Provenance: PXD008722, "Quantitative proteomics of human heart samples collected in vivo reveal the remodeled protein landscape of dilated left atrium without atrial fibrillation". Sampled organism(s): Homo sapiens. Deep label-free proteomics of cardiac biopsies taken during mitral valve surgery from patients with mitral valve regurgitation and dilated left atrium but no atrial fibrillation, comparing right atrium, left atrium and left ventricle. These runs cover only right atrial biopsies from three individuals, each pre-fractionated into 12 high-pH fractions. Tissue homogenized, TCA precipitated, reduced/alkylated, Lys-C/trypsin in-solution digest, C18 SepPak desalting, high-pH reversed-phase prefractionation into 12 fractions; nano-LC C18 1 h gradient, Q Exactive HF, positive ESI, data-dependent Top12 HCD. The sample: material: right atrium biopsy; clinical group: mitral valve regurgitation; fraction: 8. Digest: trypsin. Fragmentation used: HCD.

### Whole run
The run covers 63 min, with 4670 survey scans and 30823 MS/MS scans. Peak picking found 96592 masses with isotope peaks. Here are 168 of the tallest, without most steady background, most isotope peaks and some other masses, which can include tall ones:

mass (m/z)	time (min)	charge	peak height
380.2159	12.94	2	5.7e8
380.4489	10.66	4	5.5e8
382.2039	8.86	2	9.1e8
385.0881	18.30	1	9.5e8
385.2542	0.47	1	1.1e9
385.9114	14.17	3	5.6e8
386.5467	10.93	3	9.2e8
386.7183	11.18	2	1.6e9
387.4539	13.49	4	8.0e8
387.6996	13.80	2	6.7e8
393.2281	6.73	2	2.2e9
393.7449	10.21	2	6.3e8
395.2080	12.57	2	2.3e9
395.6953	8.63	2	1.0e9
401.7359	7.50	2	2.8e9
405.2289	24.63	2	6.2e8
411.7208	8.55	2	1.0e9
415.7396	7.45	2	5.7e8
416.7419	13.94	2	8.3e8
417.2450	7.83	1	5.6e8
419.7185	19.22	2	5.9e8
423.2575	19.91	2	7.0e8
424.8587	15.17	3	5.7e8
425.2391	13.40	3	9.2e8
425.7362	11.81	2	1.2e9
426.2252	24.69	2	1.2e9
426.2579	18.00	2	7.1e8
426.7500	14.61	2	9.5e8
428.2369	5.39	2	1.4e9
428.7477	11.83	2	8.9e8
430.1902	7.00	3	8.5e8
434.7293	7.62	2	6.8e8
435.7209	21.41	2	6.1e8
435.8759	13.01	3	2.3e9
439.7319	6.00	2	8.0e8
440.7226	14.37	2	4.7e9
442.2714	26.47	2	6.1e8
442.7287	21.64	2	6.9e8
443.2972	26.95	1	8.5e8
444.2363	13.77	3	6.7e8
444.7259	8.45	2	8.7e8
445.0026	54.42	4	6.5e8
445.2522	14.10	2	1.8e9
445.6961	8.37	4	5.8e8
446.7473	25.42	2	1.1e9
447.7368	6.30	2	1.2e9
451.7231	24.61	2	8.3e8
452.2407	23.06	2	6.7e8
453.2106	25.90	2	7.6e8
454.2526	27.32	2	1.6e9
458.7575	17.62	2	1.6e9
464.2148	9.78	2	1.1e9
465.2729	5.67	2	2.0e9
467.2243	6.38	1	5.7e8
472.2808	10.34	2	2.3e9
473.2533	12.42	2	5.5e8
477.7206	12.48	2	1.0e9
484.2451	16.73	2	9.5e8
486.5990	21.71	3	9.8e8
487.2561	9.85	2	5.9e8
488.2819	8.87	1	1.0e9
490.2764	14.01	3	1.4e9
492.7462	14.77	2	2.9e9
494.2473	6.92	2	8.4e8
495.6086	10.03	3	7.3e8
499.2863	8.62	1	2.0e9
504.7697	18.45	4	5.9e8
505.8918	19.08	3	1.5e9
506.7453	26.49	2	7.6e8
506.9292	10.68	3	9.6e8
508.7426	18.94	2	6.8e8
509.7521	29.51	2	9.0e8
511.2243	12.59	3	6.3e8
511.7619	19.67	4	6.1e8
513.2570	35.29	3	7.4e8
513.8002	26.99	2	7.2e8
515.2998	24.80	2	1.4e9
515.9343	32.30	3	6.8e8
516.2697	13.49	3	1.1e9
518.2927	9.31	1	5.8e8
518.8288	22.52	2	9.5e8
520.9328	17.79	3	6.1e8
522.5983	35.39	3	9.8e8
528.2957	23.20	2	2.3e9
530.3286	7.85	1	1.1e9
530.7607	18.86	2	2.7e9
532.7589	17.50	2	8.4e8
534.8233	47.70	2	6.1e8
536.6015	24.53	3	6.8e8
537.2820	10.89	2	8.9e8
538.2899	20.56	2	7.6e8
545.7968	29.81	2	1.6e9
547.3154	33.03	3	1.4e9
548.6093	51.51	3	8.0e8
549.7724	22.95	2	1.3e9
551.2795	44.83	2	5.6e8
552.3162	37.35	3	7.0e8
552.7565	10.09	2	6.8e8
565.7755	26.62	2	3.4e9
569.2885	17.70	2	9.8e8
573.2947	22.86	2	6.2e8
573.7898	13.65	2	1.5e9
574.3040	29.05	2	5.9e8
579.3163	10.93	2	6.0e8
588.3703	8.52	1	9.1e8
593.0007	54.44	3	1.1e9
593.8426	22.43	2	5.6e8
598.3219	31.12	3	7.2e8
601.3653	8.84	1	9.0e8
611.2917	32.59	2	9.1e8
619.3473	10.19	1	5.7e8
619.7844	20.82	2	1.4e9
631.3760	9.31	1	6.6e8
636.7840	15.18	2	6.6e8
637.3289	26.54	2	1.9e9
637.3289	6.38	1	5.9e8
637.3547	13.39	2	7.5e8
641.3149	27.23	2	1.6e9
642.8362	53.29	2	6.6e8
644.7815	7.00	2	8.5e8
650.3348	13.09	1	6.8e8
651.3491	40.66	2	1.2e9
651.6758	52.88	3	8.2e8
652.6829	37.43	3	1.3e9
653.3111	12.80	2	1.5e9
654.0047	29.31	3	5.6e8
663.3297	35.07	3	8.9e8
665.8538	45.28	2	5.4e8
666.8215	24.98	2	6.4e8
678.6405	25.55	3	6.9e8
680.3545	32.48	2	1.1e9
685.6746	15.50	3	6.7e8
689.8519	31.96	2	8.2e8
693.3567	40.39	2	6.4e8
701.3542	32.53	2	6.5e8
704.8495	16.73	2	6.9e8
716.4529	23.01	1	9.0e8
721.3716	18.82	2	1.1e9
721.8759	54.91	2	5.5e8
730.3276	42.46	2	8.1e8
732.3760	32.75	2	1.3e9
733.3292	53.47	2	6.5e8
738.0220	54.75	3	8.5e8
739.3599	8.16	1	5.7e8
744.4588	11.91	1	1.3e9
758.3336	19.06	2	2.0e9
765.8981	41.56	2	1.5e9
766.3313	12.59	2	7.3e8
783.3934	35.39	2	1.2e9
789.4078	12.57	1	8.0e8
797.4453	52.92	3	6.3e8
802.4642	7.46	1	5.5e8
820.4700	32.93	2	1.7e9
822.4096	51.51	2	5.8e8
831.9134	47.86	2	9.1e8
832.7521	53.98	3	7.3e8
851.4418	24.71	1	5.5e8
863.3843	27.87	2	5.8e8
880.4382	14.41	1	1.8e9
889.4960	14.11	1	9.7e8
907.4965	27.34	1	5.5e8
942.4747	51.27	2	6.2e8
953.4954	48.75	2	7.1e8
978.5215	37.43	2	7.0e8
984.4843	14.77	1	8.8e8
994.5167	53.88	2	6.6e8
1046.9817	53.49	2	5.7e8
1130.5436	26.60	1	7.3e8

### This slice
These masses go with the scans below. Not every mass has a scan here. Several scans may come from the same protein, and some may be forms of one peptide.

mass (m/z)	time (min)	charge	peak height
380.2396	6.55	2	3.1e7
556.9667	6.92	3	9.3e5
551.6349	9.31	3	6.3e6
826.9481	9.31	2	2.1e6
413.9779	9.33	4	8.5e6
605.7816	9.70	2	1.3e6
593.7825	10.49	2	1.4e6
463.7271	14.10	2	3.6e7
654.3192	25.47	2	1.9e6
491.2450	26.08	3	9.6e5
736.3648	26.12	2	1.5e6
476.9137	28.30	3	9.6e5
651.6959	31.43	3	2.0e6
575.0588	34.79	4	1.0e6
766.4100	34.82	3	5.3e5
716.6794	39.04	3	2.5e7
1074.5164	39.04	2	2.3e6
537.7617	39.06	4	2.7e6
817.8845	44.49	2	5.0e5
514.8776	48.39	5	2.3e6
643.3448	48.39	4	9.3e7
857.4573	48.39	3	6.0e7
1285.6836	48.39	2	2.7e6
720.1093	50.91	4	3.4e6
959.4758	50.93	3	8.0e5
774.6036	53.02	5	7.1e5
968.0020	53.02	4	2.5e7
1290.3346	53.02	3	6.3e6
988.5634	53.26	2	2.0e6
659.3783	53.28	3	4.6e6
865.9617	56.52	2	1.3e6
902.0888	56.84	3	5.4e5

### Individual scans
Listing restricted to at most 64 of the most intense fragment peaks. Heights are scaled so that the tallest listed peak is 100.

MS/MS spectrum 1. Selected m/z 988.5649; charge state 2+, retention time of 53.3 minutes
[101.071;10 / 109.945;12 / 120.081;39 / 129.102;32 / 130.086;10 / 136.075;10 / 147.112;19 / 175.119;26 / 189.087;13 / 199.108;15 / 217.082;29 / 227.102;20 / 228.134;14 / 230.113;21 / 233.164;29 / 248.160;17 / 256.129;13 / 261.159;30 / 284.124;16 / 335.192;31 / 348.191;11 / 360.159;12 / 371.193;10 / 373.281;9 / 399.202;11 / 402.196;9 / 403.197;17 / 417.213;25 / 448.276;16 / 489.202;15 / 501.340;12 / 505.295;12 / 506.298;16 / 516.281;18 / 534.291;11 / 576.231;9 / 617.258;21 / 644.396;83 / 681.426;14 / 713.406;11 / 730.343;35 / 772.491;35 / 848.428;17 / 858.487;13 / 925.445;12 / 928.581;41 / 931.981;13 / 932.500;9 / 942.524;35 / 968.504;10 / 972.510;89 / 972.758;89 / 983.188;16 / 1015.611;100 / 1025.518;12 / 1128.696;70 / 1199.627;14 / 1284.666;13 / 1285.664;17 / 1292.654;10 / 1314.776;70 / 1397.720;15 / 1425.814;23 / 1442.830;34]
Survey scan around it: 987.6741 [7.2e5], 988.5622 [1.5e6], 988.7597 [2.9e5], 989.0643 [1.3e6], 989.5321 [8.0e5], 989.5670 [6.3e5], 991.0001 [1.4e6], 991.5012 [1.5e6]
Candidate peptides: {"IFSSVQWLSGVKPVLSTK": 0.99}
Protein: (E3-independent) E2 ubiquitin-conjugating enzyme (UBE2O, Q9C0C9)
Annotated peaks:
Imm-Q 101.071
Imm-F 120.081
y1-H2O 129.102
y1-NH3 130.086
y1 147.112
internal ST 189.087
internal VQ 228.134
a2 233.164
y2 248.160
b2 261.159
y3 335.192
b3 348.191
internal SSVQ 402.196
b4-H2O 417.213
y4 448.276
a5 506.298
b5-H2O 516.281
b5 534.291
y6 644.396
y13-NH3^2 713.406
y7 772.491
b7 848.428
y16^2 858.487
y9 928.581
y10 1015.611
y11 1128.696
y12 1314.776
y13-NH3 1425.814
y13 1442.830

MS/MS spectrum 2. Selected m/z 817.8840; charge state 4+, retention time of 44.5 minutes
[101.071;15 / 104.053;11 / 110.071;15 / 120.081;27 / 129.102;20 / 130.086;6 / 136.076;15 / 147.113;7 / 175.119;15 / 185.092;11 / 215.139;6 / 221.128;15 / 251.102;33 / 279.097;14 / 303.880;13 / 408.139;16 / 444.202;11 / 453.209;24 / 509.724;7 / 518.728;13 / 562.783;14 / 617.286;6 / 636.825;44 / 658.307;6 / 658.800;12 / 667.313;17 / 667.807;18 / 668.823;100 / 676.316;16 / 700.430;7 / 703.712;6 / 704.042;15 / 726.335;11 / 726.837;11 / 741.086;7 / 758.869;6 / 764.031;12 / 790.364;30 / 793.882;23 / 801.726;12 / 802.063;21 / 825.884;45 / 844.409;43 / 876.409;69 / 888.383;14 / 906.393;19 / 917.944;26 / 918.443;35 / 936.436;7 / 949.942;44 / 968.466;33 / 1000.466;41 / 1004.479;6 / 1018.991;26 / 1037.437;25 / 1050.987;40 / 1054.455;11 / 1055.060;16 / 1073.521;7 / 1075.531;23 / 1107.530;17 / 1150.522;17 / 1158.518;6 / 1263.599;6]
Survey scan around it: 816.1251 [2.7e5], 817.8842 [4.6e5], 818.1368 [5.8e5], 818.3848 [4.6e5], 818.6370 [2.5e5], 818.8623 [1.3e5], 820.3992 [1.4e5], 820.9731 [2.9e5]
Candidate peptides: {"QEEGLHAGTMLTTFTAQDPDRYM[Oxidation]QQNIR at M+1": 0.90}
Protein: Cadherin-2 (CDH2, P19022)
Annotated peaks:
a1 101.071
Imm-M 104.053
Imm-H 110.071
Imm-F 120.081
Imm-Y 136.076
y1 175.119
internal LT 215.139
b9-H2O^2 453.209
b10-H2O^2 518.728
y8^2 562.783
y10-CH4SO^2 636.825
y16^3 667.313
y10^2 668.823
y11^2 726.335
y11^2 isotope 726.837
y12^2 790.364
y13-CH4SO^2 793.882
y13^2 825.884
y14-CH4SO^2 844.409
y14^2 876.409
b9-NH3 906.393
y15-CH4SO^2 917.944
y15-CH4SO^2 isotope 918.443
y15^2 949.942
y7 968.466
y16^2 1000.466
y17-CH4SO^2 1018.991
b10-NH3 1037.437
y17^2 1050.987
b10 1054.455
y18-CH4SO^2 1075.531
y18^2 1107.530
b21^2 1150.522

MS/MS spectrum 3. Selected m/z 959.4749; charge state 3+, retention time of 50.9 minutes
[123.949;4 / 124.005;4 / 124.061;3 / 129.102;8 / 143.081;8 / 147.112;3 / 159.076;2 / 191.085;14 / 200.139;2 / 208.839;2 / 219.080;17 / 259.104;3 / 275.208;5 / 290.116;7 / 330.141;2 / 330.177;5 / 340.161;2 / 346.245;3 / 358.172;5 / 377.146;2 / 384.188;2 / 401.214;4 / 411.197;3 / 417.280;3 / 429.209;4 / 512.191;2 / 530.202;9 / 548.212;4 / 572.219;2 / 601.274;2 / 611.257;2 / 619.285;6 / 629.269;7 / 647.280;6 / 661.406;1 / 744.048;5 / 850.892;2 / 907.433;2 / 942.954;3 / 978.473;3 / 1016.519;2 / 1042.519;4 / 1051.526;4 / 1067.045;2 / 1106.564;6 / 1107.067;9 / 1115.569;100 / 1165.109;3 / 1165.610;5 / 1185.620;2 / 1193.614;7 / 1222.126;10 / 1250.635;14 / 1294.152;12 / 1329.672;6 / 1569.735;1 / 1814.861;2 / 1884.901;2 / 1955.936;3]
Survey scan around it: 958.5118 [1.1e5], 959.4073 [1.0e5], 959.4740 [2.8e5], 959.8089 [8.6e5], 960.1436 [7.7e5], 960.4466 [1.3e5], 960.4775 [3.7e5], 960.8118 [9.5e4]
Candidate peptides: {"SMASGGGVPTDEEQATGLEREIMLAAKK": 0.99}
Protein: Cytochrome c oxidase subunit 5B, mitochondrial (COX5B, P10606)
Annotated peaks:
y1-H2O 129.102
internal AA 143.081
y1 147.112
internal AS 159.076
a2 191.085
internal AK 200.139
b2 219.080
internal SGGG 259.104
y2 275.208
b3 290.116
y3 346.245
internal QATG 358.172
b4 377.146
y4 417.280
b7-H2O 530.202
b7 548.212
internal PTDEE 572.219
a8 619.285
b8-H2O 629.269
b8 647.280
y6 661.406
y18^2 1016.519
y19^2 1067.045
y20-H2O^2 1106.564
y20-NH3^2 1107.067
y20^2 1115.569
y21^2 1165.109
y21^2 isotope 1165.610
y22^2 1193.614
y23^2 1222.126
y24^2 1250.635
y25^2 1294.152
y26^2 1329.672

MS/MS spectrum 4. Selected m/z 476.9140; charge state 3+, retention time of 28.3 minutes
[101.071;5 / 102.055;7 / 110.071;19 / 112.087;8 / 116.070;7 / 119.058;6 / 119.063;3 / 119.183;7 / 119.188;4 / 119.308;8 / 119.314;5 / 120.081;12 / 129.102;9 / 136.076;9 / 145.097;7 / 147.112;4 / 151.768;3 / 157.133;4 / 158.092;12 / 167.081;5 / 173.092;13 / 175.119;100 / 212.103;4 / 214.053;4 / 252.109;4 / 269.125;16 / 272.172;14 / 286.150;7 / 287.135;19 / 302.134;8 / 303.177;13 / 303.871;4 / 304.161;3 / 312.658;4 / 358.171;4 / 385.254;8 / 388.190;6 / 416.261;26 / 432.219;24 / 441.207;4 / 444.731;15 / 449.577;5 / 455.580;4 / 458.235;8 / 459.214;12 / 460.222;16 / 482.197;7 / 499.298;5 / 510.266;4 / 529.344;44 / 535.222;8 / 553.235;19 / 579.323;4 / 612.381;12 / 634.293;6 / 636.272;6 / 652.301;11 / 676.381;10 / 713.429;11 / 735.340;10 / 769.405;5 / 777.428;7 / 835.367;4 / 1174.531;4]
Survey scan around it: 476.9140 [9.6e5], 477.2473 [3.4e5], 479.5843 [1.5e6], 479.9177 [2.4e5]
Candidate peptides: {"GGHTEAVTM[Oxidation]LLQR": 0.99}
Protein: 60 kDa lysophospholipase (ASPG, Q86U10)
Annotated peaks:
Imm-Q 101.071
Imm-E 102.055
Imm-H 110.071
Imm-R-NH3 112.087
y1-NH3 158.092
y1 175.119
b3 252.109
y2-NH3 286.150
internal TEA 302.134
y2 303.177
y3 416.261
precursor-CH4SO^3 455.580
b5 482.197
y4 529.344
b6-H2O 535.222
b6 553.235
y5-CH4SO 612.381
b7-H2O 634.293
b7 652.301
y5 676.381
y6-CH4SO 713.429
b8-H2O 735.340
y6 777.428

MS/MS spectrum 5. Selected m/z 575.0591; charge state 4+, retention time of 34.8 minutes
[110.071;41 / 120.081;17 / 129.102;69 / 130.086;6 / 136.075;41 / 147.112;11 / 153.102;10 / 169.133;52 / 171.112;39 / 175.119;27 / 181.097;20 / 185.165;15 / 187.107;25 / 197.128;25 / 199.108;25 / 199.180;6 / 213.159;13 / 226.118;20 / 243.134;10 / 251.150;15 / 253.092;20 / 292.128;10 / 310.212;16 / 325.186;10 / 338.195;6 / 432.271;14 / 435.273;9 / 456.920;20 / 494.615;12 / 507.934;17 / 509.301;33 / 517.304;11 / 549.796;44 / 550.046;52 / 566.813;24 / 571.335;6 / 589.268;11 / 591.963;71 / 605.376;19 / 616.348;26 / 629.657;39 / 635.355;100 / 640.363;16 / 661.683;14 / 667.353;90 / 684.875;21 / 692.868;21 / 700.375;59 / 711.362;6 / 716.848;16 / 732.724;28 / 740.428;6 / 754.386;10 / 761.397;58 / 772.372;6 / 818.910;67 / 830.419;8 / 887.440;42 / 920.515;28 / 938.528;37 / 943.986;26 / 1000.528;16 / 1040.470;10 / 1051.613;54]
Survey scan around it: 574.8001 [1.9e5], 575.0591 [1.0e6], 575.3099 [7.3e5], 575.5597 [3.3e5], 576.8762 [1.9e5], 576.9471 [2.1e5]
Candidate peptides: {"TPVLLHDHDERLHEAVFLR": 0.99}
Protein: Aminoacylase-1 (ACY1, Q03154)
Annotated peaks:
Imm-H 110.071
Imm-F 120.081
internal PV-CO 169.133
a2 171.112
y1 175.119
b2-H2O 181.097
internal VL-CO 185.165
internal PV 197.128
b2 199.108
internal VL 213.159
internal LH 251.150
internal HD 253.092
internal PVL 310.212
y3 435.273
y12^3 507.934
y18^4 549.796
y18^4 isotope 550.046
y14^3 591.963
y5 605.376
y15^3 629.657
y10^2 635.355
y16^3 667.353
y11^2 692.868
y17^3 700.375
y18^3 732.724
y12^2 761.397
y13^2 818.910
y14^2 887.440
y15^2 943.986
y16^2 1000.528

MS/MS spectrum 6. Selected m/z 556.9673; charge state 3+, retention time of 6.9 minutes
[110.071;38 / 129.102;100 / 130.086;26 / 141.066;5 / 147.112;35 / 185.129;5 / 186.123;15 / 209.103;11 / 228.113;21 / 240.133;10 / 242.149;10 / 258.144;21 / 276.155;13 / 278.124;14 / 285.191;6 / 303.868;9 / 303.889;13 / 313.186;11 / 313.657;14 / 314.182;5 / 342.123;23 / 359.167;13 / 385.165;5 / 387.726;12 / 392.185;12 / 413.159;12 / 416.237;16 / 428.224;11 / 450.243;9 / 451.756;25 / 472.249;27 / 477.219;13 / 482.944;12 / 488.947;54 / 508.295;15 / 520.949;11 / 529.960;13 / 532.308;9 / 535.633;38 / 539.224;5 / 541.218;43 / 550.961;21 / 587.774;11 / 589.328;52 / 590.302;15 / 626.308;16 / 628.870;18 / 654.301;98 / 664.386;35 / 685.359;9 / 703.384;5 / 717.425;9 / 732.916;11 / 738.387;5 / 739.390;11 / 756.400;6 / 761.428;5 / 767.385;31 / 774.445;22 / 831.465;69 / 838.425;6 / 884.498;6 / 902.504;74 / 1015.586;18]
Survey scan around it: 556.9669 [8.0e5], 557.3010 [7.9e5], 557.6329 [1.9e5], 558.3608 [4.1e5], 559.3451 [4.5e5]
Candidate peptides: {"M[Oxidation]GHAGAIIAGGKGGAKEK": 0.99}
Protein: Succinate--CoA ligase [ADP/GDP-forming] subunit alpha, mitochondrial (SUCLG1, P53597)
Annotated peaks:
Imm-H 110.071
y1-H2O 129.102
y1-NH3 130.086
b2-CH4SO 141.066
y1 147.112
internal AI 185.129
internal GK 186.123
internal HA 209.103
internal GAI 242.149
y2-H2O 258.144
y2 276.155
b3-CH4SO 278.124
internal AGAI 313.186
internal AGGK 314.182
b3 342.123
a4 385.165
y8^2 387.726
b4 413.159
y9^2 416.237
y10^2 451.756
b6-CH4SO 477.219
y16^3 488.947
y11^2 508.295
y5 532.308
precursor-CH4SO^3 535.633
b6 541.218
precursor-H2O^3 550.961
y6 589.328
b7-CH4SO 590.302
a7 626.308
y14^2 628.870
b7 654.301
y15^2 664.386
b8-CH4SO 703.384
y7 717.425
y16^2 732.916
a8 739.390
y17^2 761.428
b8 767.385
y8 774.445
y9 831.465
b9 838.425
y10-H2O 884.498
y10 902.504
y11 1015.586

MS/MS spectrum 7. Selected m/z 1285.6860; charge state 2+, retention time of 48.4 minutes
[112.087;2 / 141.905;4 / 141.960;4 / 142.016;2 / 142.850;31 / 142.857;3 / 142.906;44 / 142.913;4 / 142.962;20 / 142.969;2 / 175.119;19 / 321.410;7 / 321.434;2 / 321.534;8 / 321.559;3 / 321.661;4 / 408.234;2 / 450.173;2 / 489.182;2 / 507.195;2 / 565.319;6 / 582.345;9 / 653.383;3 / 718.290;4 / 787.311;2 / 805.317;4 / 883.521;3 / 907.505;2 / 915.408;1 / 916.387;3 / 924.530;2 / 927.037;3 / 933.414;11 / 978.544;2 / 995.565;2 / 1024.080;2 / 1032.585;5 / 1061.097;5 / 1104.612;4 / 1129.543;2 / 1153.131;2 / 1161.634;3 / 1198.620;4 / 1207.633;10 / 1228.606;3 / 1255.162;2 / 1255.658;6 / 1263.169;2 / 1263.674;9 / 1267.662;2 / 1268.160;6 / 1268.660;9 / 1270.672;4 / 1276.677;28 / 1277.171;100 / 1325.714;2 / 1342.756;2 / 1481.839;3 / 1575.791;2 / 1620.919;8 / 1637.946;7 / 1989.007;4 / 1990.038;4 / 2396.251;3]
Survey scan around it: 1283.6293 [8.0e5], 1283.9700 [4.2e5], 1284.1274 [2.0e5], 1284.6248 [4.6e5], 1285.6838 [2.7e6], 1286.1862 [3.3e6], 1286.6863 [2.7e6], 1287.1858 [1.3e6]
Candidate peptides: {"[Gln->pyro-Glu]-QHNSGPNSKPVVSFIAGLTAPPGRR": 0.99}
Protein: Succinate--CoA ligase [ADP/GDP-forming] subunit alpha, mitochondrial (SUCLG1, P53597)
Annotated peaks:
Imm-R-NH3 112.087
y1 175.119
internal PPGR 408.234
b4 450.173
b5-H2O 489.182
b5 507.195
y5-NH3 565.319
y5 582.345
y6 653.383
b7 718.290
b8-H2O 787.311
b8 805.317
y17^2 883.521
y9-NH3 907.505
b9-H2O 915.408
b9-NH3 916.387
y9 924.530
y18^2 927.037
b9 933.414
y10-NH3 978.544
y10 995.565
y20-NH3^2 1024.080
y20^2 1032.585
y21^2 1061.097
y22^2 1104.612
b11 1129.543
y23-NH3^2 1153.131
y23^2 1161.634
b24^2 1198.620
b12 1228.606
precursor-H2O^2 1276.677
precursor-NH3^2 1277.171
y13-NH3 1325.714
y13 1342.756
b15 1575.791
y16-NH3 1620.919
y16 1637.946
b20 1989.007
b24 2396.251

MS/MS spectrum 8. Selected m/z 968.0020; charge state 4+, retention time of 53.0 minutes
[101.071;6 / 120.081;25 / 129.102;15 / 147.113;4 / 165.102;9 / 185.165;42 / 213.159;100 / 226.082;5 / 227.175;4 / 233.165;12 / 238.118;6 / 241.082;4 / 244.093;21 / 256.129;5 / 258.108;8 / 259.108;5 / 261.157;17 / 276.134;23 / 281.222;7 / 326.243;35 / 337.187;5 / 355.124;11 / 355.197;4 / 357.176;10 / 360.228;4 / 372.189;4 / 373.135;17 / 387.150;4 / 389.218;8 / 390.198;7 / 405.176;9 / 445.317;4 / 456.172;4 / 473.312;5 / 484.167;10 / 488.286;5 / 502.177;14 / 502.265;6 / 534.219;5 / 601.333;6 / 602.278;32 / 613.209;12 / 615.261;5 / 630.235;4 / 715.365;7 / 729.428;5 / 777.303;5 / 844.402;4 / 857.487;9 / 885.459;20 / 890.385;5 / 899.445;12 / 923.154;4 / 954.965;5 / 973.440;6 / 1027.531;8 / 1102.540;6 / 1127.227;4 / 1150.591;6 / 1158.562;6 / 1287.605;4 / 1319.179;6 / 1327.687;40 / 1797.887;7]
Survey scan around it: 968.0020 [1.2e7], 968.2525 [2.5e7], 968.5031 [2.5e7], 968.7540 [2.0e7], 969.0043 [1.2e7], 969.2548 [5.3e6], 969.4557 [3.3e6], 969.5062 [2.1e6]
Candidate peptides: {"VLIFQEENEIPASVFVKQPVSGAVEGKEELPDENK": 0.99}
Protein: Caveolae-associated protein 2 (CAVIN2, O95810)
Annotated peaks:
Imm-Q 101.071
Imm-F 120.081
y1-H2O 129.102
y1 147.113
a2 185.165
b2 213.159
internal EN-H2O 226.082
internal LI 227.175
internal PAS-H2O 238.118
internal EN 244.093
internal PAS 256.129
internal QE 258.108
y2 261.157
internal FQ 276.134
b3 326.243
internal EEN-H2O 355.124
internal PASV 355.197
internal NEI 357.176
y3-H2O 372.189
internal EEN 373.135
internal QEE 387.150
internal IFQ 389.218
y3 390.198
internal FQE 405.176
a4 445.317
internal PDEN 456.172
b4 473.312
internal EENE 502.177
internal PASVF 502.265
internal FQEE 534.219
internal PASVFV 601.333
y5 602.278
y6 715.365
y7 844.402
y25^3 885.459
y17^2 899.445
y26^3 923.154
y18-NH3^2 954.965
y8 973.440
y19^2 1027.531
b9 1102.540
y21^2 1150.591
y10 1158.562
y11 1287.605
y25-NH3^2 1319.179
y25^2 1327.687
y17 1797.887

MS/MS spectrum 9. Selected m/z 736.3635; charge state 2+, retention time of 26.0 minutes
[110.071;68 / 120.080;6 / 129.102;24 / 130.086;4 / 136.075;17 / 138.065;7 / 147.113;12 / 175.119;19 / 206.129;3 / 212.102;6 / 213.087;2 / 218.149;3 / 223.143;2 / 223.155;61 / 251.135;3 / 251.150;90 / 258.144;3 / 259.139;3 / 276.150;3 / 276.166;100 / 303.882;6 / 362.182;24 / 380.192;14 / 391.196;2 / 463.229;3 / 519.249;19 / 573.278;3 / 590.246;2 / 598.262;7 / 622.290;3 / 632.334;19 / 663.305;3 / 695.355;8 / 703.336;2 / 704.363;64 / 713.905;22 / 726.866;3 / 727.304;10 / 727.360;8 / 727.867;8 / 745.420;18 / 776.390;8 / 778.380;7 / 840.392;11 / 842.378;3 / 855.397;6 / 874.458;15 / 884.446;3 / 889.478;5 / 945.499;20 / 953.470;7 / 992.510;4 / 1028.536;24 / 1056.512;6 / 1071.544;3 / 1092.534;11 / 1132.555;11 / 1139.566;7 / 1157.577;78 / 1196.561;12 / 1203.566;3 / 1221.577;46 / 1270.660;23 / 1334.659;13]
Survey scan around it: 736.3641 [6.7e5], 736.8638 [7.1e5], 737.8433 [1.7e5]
Candidate peptides: {"HLEM[Oxidation]AEILGADTR": 0.99}
Protein: Hydroxyacid-oxoacid transhydrogenase, mitochondrial (ADHFE1, Q8IWW8)
Annotated peaks:
Imm-H 110.071
y1 175.119
a2 223.155
b2 251.150
y2-NH3 259.139
y2 276.166
b3-H2O 362.182
b3 380.192
y3 391.196
b4-CH4SO 463.229
y5 519.249
b5 598.262
y6 632.334
b6-CH4SO 663.305
precursor-CH4SO^2 704.363
b6 727.304
precursor-H2O^2 727.360
precursor-H2O^2 isotope 727.867
y7 745.420
b7-CH4SO 776.390
b7 840.392
y8 874.458
b8-CH4SO 889.478
y9 945.499
b8 953.470
y10-CH4SO 1028.536
y10 1092.534
b11-CH4SO 1132.555
y11-CH4SO 1157.577
b11 1196.561
y11-H2O 1203.566
y11 1221.577
y12-CH4SO 1270.660
y12 1334.659

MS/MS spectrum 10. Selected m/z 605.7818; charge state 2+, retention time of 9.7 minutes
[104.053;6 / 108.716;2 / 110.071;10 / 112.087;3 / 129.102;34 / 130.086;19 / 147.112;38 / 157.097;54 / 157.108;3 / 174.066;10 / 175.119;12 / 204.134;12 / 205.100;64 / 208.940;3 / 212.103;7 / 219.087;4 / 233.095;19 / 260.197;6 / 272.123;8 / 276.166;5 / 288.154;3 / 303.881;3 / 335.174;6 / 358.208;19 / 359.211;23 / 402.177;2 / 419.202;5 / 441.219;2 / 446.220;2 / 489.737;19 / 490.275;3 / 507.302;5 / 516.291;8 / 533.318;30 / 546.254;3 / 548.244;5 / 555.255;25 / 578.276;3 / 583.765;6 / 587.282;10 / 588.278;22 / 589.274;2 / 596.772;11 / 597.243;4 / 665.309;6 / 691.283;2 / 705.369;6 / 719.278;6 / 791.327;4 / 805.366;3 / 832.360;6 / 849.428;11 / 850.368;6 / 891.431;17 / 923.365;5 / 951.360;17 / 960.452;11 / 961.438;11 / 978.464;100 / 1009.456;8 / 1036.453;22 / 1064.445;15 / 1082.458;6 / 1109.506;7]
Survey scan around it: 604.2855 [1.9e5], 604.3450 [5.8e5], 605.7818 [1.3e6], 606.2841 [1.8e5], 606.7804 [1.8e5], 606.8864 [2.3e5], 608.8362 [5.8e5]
Candidate peptides: {"TMSGEREC[Carbamidomethyl]LK": 0.99}
Protein: 26S proteasome non-ATPase regulatory subunit 2 (PSMD2, Q13200)
Annotated peaks:
Imm-M 104.053
Imm-R-NH3 112.087
y1-H2O 129.102
y1-NH3 130.086
y1 147.112
a2 205.100
b2 233.095
y2 260.197
y7^2 446.220
y8^2 489.737
y9-H2O^2 546.254
y9^2 555.255
precursor-H2O^2 596.772
y5 705.369
b7 791.327
y7 891.431
a8 923.365
b8 951.360
y8-H2O 960.452
y8-NH3 961.438
y8 978.464
a9 1036.453
b9 1064.445
y9 1109.506

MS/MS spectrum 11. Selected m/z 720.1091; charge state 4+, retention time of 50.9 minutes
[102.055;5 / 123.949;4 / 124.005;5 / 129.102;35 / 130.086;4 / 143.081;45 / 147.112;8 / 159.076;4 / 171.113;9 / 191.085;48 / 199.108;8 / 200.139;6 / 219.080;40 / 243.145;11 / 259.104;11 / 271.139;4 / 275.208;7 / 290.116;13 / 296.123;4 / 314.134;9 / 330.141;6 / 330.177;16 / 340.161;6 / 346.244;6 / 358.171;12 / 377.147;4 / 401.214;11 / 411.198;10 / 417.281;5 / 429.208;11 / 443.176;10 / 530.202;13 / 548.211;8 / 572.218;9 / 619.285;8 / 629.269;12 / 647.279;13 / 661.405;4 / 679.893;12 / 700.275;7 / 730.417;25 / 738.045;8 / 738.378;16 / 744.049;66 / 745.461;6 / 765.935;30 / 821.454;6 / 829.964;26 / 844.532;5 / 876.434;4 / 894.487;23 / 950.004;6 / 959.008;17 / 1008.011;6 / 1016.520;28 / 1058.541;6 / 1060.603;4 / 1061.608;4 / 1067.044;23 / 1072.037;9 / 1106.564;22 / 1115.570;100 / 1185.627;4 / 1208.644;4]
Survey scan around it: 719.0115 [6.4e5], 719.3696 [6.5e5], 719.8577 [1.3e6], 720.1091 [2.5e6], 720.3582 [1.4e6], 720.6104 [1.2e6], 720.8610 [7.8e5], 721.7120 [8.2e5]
Candidate peptides: {"SMASGGGVPTDEEQATGLEREIMLAAKK at M+1": 0.99}
Protein: Cytochrome c oxidase subunit 5B, mitochondrial (COX5B, P10606)
Annotated peaks:
Imm-E 102.055
y1-H2O 129.102
y1-NH3 130.086
internal AA 143.081
y1 147.112
internal AS 159.076
internal GL 171.113
a2 191.085
internal PT 199.108
internal AK 200.139
b2 219.080
internal SGGG 259.104
internal GGGV 271.139
y2 275.208
b3 290.116
internal PTD-H2O 296.123
internal PTD 314.134
y3 346.244
internal QATG 358.171
b4 377.147
y4 417.281
internal PTDE 443.176
b7-H2O 530.202
b7 548.211
internal PTDEE 572.218
a8 619.285
b8-H2O 629.269
b8 647.279
y6 661.405
y12^2 679.893
internal PTDEEQ 700.275
y13^2 730.417
y20^3 744.049
y14^2 765.935
y15-NH3^2 821.454
y15^2 829.964
y16^2 894.487
y17-H2O^2 950.004
y17^2 959.008
y18-NH3^2 1008.011
y18^2 1016.520
y19^2 1067.044
y20-H2O^2 1106.564
y20^2 1115.570

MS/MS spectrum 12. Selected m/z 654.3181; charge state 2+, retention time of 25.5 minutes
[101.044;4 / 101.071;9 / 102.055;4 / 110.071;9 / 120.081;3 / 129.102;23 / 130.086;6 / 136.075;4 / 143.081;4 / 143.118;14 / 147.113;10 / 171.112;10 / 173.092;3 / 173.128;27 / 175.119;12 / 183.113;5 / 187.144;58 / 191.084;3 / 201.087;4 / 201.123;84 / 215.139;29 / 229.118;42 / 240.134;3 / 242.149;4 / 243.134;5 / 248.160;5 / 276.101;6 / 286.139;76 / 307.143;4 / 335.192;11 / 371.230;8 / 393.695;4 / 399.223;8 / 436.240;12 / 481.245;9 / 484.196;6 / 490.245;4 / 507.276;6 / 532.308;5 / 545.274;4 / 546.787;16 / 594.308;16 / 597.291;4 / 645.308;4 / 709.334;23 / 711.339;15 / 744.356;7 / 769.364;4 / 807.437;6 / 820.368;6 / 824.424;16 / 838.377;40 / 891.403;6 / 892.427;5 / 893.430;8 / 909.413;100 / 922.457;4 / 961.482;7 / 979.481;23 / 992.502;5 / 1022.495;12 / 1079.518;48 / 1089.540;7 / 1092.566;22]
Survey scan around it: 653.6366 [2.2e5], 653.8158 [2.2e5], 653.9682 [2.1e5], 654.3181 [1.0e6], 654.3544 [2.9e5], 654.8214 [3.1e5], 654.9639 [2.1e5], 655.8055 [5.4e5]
Candidate peptides: {"DLGLAQ[Deamidated]DSATSTK": 0.99}
Protein: 3-hydroxyisobutyrate dehydrogenase, mitochondrial (HIBADH, P31937)
Annotated peaks:
y1-H2O 129.102
y1-NH3 130.086
internal LG-CO 143.118
y1 147.113
internal LG 171.112
internal AT 173.092
internal AQ[Deamidated] 201.087
a2 201.123
b2 229.118
internal GLA 242.149
y2 248.160
b3 286.139
y3 335.192
a4 371.230
b4 399.223
y4 436.240
y5-NH3 490.245
y5 507.276
y6 594.308
precursor-H2O^2 645.308
y7 709.334
y8-H2O 820.368
y8 838.377
y9-H2O 891.403
y9 909.413
y10 1022.495
y11 1079.518

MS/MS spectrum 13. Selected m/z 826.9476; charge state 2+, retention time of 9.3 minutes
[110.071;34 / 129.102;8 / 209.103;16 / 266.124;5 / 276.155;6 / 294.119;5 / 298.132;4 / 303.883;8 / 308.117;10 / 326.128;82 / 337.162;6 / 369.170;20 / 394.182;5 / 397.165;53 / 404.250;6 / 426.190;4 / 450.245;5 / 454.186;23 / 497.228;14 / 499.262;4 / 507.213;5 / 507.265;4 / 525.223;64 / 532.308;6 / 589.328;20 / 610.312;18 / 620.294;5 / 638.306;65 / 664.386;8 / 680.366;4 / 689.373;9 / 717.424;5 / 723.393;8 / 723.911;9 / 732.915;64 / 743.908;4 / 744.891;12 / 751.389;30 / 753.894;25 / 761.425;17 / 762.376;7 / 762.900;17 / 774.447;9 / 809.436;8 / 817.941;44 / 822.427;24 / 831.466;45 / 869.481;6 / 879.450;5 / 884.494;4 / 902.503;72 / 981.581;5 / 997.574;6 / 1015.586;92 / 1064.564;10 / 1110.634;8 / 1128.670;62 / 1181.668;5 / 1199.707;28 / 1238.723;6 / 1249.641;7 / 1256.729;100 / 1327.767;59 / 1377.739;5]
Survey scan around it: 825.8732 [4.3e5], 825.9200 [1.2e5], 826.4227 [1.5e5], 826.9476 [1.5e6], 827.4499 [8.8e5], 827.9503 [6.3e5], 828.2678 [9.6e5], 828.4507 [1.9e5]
Compared with scan 6, this peptide measures about 16.00 Da lighter. The peaks in common include that scan's y7, y8, y9, y10, y11, y15^2, y16^2 and y17^2. Shifted by that mass: that scan's b3 to 326.128, b4 to 397.165, b6 to 525.223, b7 to 638.306, b8 to 751.389.
Candidate peptides: {"MGHAGAIIAGGKGGAKEK": 0.99}
Protein: Succinate--CoA ligase [ADP/GDP-forming] subunit alpha, mitochondrial (SUCLG1, P53597)
Annotated peaks:
Imm-H 110.071
y1-H2O 129.102
internal HA 209.103
internal GHA 266.124
y2 276.155
a3 298.132
b3-H2O 308.117
b3 326.128
internal HAGA 337.162
a4 369.170
b4 397.165
y3 404.250
a5 426.190
b5 454.186
a6 497.228
b6-H2O 507.213
b6 525.223
y5 532.308
y6 589.328
a7 610.312
b7-H2O 620.294
b7 638.306
y15^2 664.386
b16-H2O^2 680.366
b16^2 689.373
y7 717.424
a8 723.393
y16-H2O^2 723.911
y16^2 732.915
b17-H2O^2 744.891
b8 751.389
b17^2 753.894
y17^2 761.425
y8 774.447
precursor-H2O^2 817.941
b9 822.427
y9 831.466
b10 879.450
y10-H2O 884.494
y10 902.503
y11-H2O 997.574
y11 1015.586
b12 1064.564
y12 1128.670
y13 1199.707
y14-H2O 1238.723
b15 1249.641
y14 1256.729
y15 1327.767
b16 1377.739

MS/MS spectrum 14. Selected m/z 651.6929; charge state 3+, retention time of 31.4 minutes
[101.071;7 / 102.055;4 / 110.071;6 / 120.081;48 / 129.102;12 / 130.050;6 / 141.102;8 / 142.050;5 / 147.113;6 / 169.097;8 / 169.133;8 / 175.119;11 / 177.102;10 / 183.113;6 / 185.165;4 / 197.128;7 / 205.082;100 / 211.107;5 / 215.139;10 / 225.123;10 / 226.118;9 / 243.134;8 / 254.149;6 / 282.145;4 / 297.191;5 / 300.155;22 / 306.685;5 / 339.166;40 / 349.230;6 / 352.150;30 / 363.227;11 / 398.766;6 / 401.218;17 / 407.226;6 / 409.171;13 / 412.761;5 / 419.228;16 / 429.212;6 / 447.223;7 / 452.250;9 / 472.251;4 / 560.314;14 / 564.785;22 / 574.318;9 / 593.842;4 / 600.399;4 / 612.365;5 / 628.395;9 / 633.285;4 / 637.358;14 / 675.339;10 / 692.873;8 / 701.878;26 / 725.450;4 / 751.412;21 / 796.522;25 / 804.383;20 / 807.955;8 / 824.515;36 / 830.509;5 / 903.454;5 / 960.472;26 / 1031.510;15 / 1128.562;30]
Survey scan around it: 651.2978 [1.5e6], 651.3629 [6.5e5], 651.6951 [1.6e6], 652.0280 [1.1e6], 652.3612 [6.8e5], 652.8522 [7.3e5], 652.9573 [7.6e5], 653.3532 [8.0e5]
Candidate peptides: {"KRVMIPVPAGVEDGQTVR at M+1": 0.90}
Protein: DnaJ homolog subfamily A member 3, mitochondrial (DNAJA3, Q96EY1)
Annotated peaks:
Imm-Q 101.071
Imm-E 102.055
y1 175.119
internal PAG 226.118
b6^2 363.227
b7^2 412.761
y5 560.314
y11^2 564.785
a5 600.399
b5 628.395
y6 675.339
b6 725.450
a7 796.522
y7 804.383
b7 824.515
y8 903.454
y9 960.472
y10 1031.510
y11 1128.562

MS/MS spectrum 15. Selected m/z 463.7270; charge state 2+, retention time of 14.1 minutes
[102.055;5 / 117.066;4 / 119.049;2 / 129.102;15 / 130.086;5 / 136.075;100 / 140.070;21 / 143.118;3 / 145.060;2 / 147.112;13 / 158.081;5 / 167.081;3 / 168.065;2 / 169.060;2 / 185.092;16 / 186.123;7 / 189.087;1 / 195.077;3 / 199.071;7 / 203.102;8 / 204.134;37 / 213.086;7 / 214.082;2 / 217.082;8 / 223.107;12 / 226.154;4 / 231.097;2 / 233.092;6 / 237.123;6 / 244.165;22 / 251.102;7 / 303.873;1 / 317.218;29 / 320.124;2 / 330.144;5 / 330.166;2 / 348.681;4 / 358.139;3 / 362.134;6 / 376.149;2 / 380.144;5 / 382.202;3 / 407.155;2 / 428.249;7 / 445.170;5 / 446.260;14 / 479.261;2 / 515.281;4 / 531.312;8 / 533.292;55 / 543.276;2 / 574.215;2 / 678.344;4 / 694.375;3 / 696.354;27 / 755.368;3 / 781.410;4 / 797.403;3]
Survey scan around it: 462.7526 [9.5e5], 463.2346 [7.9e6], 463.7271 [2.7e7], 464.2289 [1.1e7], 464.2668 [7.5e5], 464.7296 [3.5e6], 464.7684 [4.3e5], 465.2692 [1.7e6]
Candidate peptides: {"ETYSQ[Deamidated]LGK": 0.99}
Protein: Myosin regulatory light chain 2, atrial isoform (MYL7, Q01449)
Annotated peaks:
a1 102.055
y1-H2O 129.102
y1-NH3 130.086
Imm-Y 136.075
y1 147.112
y2-H2O 186.123
internal SQ[Deamidated]-CO 189.087
internal SQ[Deamidated]-H2O 199.071
a2 203.102
y2 204.134
b2-H2O 213.086
internal SQ[Deamidated] 217.082
internal YS-CO 223.107
b2 231.097
internal YS-H2O 233.092
internal YS 251.102
y3 317.218
internal SQ[Deamidated]L 330.166
y6^2 348.681
internal YSQ[Deamidated]-H2O 362.134
b3-H2O 376.149
internal YSQ[Deamidated] 380.144
y4-H2O 428.249
y4 446.260
y5-H2O 515.281
y5 533.292
y6-H2O 678.344
y6 696.354
y7 797.403

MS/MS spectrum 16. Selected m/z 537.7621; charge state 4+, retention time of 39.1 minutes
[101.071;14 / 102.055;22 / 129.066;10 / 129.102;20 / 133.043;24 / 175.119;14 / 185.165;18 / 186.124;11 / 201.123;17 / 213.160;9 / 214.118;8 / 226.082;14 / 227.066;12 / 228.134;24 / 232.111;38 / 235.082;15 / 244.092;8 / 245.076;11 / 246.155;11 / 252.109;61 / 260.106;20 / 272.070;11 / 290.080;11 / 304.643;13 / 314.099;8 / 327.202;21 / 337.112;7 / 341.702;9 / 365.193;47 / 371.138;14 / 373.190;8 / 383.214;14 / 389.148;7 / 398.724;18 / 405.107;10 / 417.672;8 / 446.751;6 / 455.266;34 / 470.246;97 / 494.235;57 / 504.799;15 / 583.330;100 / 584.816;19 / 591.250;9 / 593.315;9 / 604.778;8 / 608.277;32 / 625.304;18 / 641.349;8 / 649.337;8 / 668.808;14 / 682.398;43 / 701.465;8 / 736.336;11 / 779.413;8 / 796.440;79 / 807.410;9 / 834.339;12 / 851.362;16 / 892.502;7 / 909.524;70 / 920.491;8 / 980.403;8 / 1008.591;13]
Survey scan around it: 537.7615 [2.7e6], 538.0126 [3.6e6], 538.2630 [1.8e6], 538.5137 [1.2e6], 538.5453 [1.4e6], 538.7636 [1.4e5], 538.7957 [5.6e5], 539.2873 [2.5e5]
Candidate peptides: {"NHIENQDEC[Carbamidomethyl]VLNVISHAR": 0.99}
Protein: Large ribosomal subunit protein mL37 (MRPL37, Q9BZE1)
Annotated peaks:
Imm-Q 101.071
Imm-E 102.055
Imm-C(cam) 133.043
y1 175.119
internal VL-CO 185.165
internal NV-CO 186.124
internal IS 201.123
internal VL 213.160
internal NV 214.118
internal EN-H2O 226.082
internal DE-H2O 227.066
internal LN 228.134
internal C[Carbamidomethyl]V-CO 232.111
b2-NH3 235.082
internal EN 244.092
internal DE 245.076
y2 246.155
b2 252.109
internal C[Carbamidomethyl]V 260.106
internal EC[Carbamidomethyl]-H2O 272.070
internal EC[Carbamidomethyl] 290.080
b5^2 304.643
internal VLN 327.202
y6^2 341.702
b3 365.193
internal EC[Carbamidomethyl]V-H2O 371.138
internal C[Carbamidomethyl]VL 373.190
y3 383.214
internal EC[Carbamidomethyl]V 389.148
y7^2 398.724
internal DEC[Carbamidomethyl] 405.107
b7-NH3^2 417.672
y8-NH3^2 446.751
y8^2 455.266
y4 470.246
b4 494.235
y9^2 504.799
y5 583.330
y10^2 584.816
b5-NH3 591.250
b5 608.277
y11^2 649.337
y6 682.398
b6 736.336
y7-NH3 779.413
y7 796.440
b7-NH3 834.339
b7 851.362
y8-NH3 892.502
y8 909.524
b8 980.403
y9 1008.591

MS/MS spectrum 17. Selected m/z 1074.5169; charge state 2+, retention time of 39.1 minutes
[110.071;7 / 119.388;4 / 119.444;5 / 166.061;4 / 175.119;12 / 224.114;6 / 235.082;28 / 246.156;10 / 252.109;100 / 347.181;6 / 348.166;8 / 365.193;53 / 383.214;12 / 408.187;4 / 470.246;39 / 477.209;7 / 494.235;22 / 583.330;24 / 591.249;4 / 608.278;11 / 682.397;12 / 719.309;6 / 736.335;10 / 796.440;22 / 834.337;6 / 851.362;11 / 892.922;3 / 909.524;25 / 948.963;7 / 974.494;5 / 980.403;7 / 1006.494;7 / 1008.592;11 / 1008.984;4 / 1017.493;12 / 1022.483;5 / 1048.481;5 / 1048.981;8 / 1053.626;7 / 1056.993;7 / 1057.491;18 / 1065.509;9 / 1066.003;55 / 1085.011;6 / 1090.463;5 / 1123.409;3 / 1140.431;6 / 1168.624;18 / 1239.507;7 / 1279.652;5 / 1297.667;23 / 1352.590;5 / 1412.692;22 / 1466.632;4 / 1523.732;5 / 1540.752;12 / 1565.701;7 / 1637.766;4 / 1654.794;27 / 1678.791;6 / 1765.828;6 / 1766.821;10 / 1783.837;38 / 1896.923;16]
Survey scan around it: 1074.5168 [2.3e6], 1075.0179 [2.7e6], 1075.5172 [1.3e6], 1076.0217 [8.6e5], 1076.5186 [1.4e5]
The same neutral mass as scan 16, in a different charge state and at about the same time. Shared peaks include that scan's y2, y3, y4, y5, y6, y7, y8 and y9.
Candidate peptides: {"NHIENQDEC[Carbamidomethyl]VLNVISHAR": 0.99}
Protein: Large ribosomal subunit protein mL37 (MRPL37, Q9BZE1)
Annotated peaks:
Imm-H 110.071
y1 175.119
a2 224.114
b2-NH3 235.082
y2 246.156
b2 252.109
b3-H2O 347.181
b3-NH3 348.166
b3 365.193
y3 383.214
y4 470.246
b4-NH3 477.209
b4 494.235
y5 583.330
b5-NH3 591.249
b5 608.278
y6 682.397
b6-NH3 719.309
b6 736.335
y7 796.440
b7-NH3 834.337
b7 851.362
y8 909.524
y16^2 948.963
b8 980.403
y9 1008.592
y17-NH3^2 1008.984
y17^2 1017.493
precursor-H2O^2 1065.509
precursor-NH3^2 1066.003
b9-NH3 1123.409
b9 1140.431
y10 1168.624
b10 1239.507
y11-H2O 1279.652
y11 1297.667
b11 1352.590
y12 1412.692
b12 1466.632
y13-NH3 1523.732
y13 1540.752
b13 1565.701
y14-NH3 1637.766
y14 1654.794
b14 1678.791
b15 1765.828
y15-NH3 1766.821
y15 1783.837
y16 1896.923

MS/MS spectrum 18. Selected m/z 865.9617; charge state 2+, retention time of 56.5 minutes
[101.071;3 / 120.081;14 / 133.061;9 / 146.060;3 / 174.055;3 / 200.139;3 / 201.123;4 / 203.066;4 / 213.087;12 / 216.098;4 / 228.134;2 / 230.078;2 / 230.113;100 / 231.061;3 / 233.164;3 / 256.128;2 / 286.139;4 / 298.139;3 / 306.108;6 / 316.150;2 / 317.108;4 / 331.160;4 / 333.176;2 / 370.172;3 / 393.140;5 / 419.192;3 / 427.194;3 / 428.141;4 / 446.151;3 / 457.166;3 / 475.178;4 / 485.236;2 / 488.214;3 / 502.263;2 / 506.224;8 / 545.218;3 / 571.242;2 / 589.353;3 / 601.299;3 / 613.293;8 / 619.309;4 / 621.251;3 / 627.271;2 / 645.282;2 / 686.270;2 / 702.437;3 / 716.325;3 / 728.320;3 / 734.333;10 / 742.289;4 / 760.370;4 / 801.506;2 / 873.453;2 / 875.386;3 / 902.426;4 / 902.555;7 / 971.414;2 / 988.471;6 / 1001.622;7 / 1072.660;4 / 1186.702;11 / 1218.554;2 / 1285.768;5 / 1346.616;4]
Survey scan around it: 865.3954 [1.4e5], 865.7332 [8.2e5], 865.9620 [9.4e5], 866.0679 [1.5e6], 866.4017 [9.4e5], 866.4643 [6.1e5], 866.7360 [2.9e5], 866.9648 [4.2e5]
Candidate peptides: {"DNSQ[Deamidated]VNAVTVLTLLDK": 0.80, "DN[Deamidated]SQVNAVTVLTLLDK": 0.15}
The doubt is over which residue is modified.
Protein: Caveolae-associated protein 2 (CAVIN2, O95810)
Annotated peaks under the best match:
b2 230.078
b3 317.108
b4-H2O 428.141
b4 446.151
b5 545.218
y5 589.353
y6 702.437
y7 801.506
y8 902.555
y9 1001.622
y10 1072.660
y11 1186.702
y12 1285.768

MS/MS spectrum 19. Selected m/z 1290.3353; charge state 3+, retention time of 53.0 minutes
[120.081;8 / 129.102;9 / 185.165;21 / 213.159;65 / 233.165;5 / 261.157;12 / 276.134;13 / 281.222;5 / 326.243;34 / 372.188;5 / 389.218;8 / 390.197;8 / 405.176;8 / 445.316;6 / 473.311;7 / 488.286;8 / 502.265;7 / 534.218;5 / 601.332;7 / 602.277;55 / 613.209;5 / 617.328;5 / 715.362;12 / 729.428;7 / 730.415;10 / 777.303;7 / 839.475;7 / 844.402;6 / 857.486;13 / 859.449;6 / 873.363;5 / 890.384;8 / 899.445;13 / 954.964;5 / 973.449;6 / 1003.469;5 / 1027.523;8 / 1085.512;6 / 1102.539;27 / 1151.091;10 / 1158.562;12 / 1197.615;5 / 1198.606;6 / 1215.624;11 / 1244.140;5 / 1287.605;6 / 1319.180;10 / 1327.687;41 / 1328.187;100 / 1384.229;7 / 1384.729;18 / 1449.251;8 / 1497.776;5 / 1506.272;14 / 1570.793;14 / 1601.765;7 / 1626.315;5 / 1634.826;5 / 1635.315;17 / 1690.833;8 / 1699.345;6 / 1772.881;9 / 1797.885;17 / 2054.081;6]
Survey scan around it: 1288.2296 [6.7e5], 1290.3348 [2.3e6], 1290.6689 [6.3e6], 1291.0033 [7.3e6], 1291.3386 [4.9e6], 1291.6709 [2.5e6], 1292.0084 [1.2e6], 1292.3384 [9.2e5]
Same neutral mass as scan 8, in a different charge state and at about the same time. The peaks in common include scan 8's y7, y8, y10, y11, y17, y17^2, y19^2 and y25^2.
Candidate peptides: {"VLIFQEENEIPASVFVKQPVSGAVEGKEELPDENK": 0.99}
Protein: Caveolae-associated protein 2 (CAVIN2, O95810)
Annotated peaks:
Imm-F 120.081
y1-H2O 129.102
a2 185.165
b2 213.159
y2 261.157
internal FQ 276.134
b3 326.243
y3-H2O 372.188
internal IFQ 389.218
y3 390.197
internal FQE 405.176
a4 445.316
b4 473.311
internal PASVF 502.265
internal FQEE 534.218
internal PASVFV 601.332
y5 602.277
y6 715.362
b6 730.415
y7 844.402
b7 859.449
y17^2 899.445
y18-NH3^2 954.964
y8 973.449
y19^2 1027.523
b9-NH3 1085.512
b9 1102.539
y10 1158.562
b10-H2O 1197.615
b10-NH3 1198.606
b10 1215.624
y11 1287.605
y25-NH3^2 1319.180
y25^2 1327.687
y25^2 isotope 1328.187
y26^2 1384.229
b26^2 1384.729
y15 1601.765
y30^2 1634.826
y30^2 isotope 1635.315
y17 1797.885
b18-H2O 2054.081

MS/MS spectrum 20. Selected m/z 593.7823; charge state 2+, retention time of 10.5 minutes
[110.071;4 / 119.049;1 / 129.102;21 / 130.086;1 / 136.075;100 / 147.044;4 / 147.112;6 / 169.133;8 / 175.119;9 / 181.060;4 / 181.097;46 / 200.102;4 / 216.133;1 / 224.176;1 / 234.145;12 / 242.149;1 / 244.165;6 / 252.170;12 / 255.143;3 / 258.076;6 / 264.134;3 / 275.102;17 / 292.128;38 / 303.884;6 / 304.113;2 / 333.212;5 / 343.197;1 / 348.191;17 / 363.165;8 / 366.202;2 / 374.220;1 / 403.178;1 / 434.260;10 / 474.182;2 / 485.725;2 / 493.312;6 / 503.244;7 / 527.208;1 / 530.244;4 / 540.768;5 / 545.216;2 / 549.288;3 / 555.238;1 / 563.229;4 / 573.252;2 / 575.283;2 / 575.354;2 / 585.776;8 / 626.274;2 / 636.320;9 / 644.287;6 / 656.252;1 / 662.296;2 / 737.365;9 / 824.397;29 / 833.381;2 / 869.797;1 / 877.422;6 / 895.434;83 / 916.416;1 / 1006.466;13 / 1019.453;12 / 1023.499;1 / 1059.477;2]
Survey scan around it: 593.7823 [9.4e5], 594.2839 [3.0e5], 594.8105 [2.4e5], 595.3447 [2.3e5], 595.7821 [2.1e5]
Candidate peptides: {"YQASTSN[Deamidated]TVSK": 0.99}
Protein: Caveolae-associated protein 2 (CAVIN2, O95810)
Annotated peaks:
y1-H2O 129.102
y1-NH3 130.086
Imm-Y 136.075
y1 147.112
internal QA 200.102
y2-H2O 216.133
y2 234.145
a2 264.134
b2-NH3 275.102
b2 292.128
internal TSN[Deamidated] 304.113
y3 333.212
b3 363.165
internal SN[Deamidated]TV 403.178
y4 434.260
y10-H2O^2 503.244
y5 549.288
y6 636.320
y7 737.365
y8 824.397
y9-H2O 877.422
y9 895.434
y10-NH3 1006.466
y10 1023.499

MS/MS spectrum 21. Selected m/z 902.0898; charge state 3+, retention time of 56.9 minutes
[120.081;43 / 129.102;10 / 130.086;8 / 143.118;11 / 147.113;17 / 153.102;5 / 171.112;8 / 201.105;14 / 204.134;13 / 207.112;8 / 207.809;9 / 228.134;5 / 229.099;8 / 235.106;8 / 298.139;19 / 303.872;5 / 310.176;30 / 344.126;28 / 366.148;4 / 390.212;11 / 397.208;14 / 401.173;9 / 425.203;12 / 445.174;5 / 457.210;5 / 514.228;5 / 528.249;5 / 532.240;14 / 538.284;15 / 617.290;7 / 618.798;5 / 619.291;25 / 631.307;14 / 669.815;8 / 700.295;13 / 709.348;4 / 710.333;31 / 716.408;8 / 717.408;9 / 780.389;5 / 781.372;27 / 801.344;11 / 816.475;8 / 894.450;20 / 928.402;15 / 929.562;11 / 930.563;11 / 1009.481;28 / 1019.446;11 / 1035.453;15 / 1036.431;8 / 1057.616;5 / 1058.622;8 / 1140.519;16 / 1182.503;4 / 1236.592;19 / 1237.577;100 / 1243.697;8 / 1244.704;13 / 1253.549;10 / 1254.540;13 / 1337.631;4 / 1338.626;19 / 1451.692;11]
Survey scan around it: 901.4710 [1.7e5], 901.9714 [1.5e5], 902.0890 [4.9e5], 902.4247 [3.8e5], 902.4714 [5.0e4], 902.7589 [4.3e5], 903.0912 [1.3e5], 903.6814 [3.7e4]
Candidate peptides: {"FSPAEVEQM[Oxidation]FALTPMDLAGN[Deamidated]IDYK": 0.95}
Protein: Myosin regulatory light chain 2, atrial isoform (MYL7, Q01449)
Annotated peaks:
Imm-F 120.081
y1-H2O 129.102
y1-NH3 130.086
y1 147.113
internal PM-CO 201.105
a2 207.112
internal PM 229.099
b2 235.106
internal PAE 298.139
y2 310.176
internal PMD 344.126
internal M[Oxidation]FA 366.148
internal PAEV 397.208
y3 425.203
internal TPMD 445.174
internal PMDL 457.210
b5-H2O 514.228
internal PMDLA 528.249
b5 532.240
y4 538.284
y11^2 619.291
b6 631.307
y12^2 669.815
y6 710.333
y7 781.372
y8 894.450
y9 1009.481
b9 1035.453
y10 1140.519
b10 1182.503
y11 1237.577
b11 1253.549
y12 1338.626

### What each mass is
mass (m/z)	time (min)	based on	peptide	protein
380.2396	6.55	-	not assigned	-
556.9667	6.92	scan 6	M[Oxidation]GHAGAIIAGGKGGAKEK	SUCLG1
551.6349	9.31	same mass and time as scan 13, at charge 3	MGHAGAIIAGGKGGAKEK	SUCLG1
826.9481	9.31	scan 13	MGHAGAIIAGGKGGAKEK	SUCLG1
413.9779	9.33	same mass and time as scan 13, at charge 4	MGHAGAIIAGGKGGAKEK	SUCLG1
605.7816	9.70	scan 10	TMSGEREC[Carbamidomethyl]LK	PSMD2
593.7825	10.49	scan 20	YQASTSN[Deamidated]TVSK	CAVIN2
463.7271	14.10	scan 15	ETYSQ[Deamidated]LGK	MYL7
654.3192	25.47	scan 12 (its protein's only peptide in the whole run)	DLGLAQ[Deamidated]DSATSTK	HIBADH (rests on one peptide)
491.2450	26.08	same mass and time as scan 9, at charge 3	HLEM[Oxidation]AEILGADTR	ADHFE1
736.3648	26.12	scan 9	HLEM[Oxidation]AEILGADTR	ADHFE1
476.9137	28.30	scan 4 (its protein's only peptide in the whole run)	GGHTEAVTM[Oxidation]LLQR	ASPG (rests on one peptide)
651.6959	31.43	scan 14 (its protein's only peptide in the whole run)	KRVMIPVPAGVEDGQTVR at M+1	DNAJA3 (rests on one peptide)
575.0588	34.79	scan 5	TPVLLHDHDERLHEAVFLR	ACY1
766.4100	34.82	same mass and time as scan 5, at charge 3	TPVLLHDHDERLHEAVFLR	ACY1
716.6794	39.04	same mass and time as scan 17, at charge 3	NHIENQDEC[Carbamidomethyl]VLNVISHAR	MRPL37
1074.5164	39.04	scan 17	NHIENQDEC[Carbamidomethyl]VLNVISHAR	MRPL37
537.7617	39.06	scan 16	NHIENQDEC[Carbamidomethyl]VLNVISHAR	MRPL37
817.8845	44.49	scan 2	QEEGLHAGTMLTTFTAQDPDRYM[Oxidation]QQNIR at M+1	CDH2
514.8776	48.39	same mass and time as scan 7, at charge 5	[Gln->pyro-Glu]-QHNSGPNSKPVVSFIAGLTAPPGRR	SUCLG1
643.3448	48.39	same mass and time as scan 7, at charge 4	[Gln->pyro-Glu]-QHNSGPNSKPVVSFIAGLTAPPGRR	SUCLG1
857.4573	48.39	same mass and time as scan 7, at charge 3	[Gln->pyro-Glu]-QHNSGPNSKPVVSFIAGLTAPPGRR	SUCLG1
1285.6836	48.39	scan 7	[Gln->pyro-Glu]-QHNSGPNSKPVVSFIAGLTAPPGRR	SUCLG1
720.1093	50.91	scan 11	SMASGGGVPTDEEQATGLEREIMLAAKK at M+1	COX5B
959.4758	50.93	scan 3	SMASGGGVPTDEEQATGLEREIMLAAKK	COX5B
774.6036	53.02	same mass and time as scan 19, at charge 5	VLIFQEENEIPASVFVKQPVSGAVEGKEELPDENK	CAVIN2
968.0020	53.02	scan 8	VLIFQEENEIPASVFVKQPVSGAVEGKEELPDENK	CAVIN2
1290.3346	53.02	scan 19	VLIFQEENEIPASVFVKQPVSGAVEGKEELPDENK	CAVIN2
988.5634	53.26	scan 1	IFSSVQWLSGVKPVLSTK	UBE2O
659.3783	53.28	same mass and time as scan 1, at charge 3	IFSSVQWLSGVKPVLSTK	UBE2O
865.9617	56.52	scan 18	DNSQ[Deamidated]VNAVTVLTLLDK (site uncertain)	CAVIN2
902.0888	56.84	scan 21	FSPAEVEQM[Oxidation]FALTPMDLAGN[Deamidated]IDYK	MYL7

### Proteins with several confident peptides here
- Scans 6, 7 and 13: 2 peptides of Succinate--CoA ligase [ADP/GDP-forming] subunit alpha, mitochondrial (SUCLG1, P53597). These scans cover residues 272-314 of its 346 residues.
- Scans 8, 18, 19 and 20: 3 peptides of Caveolae-associated protein 2 (CAVIN2, O95810). These scans cover residues 49-64, 103-113 and 157-191 of its 425 residues.
- Scans 15 and 21: 2 peptides of Myosin regulatory light chain 2, atrial isoform (MYL7, Q01449). These scans cover residues 59-66 and 138-161 of its 175 residues.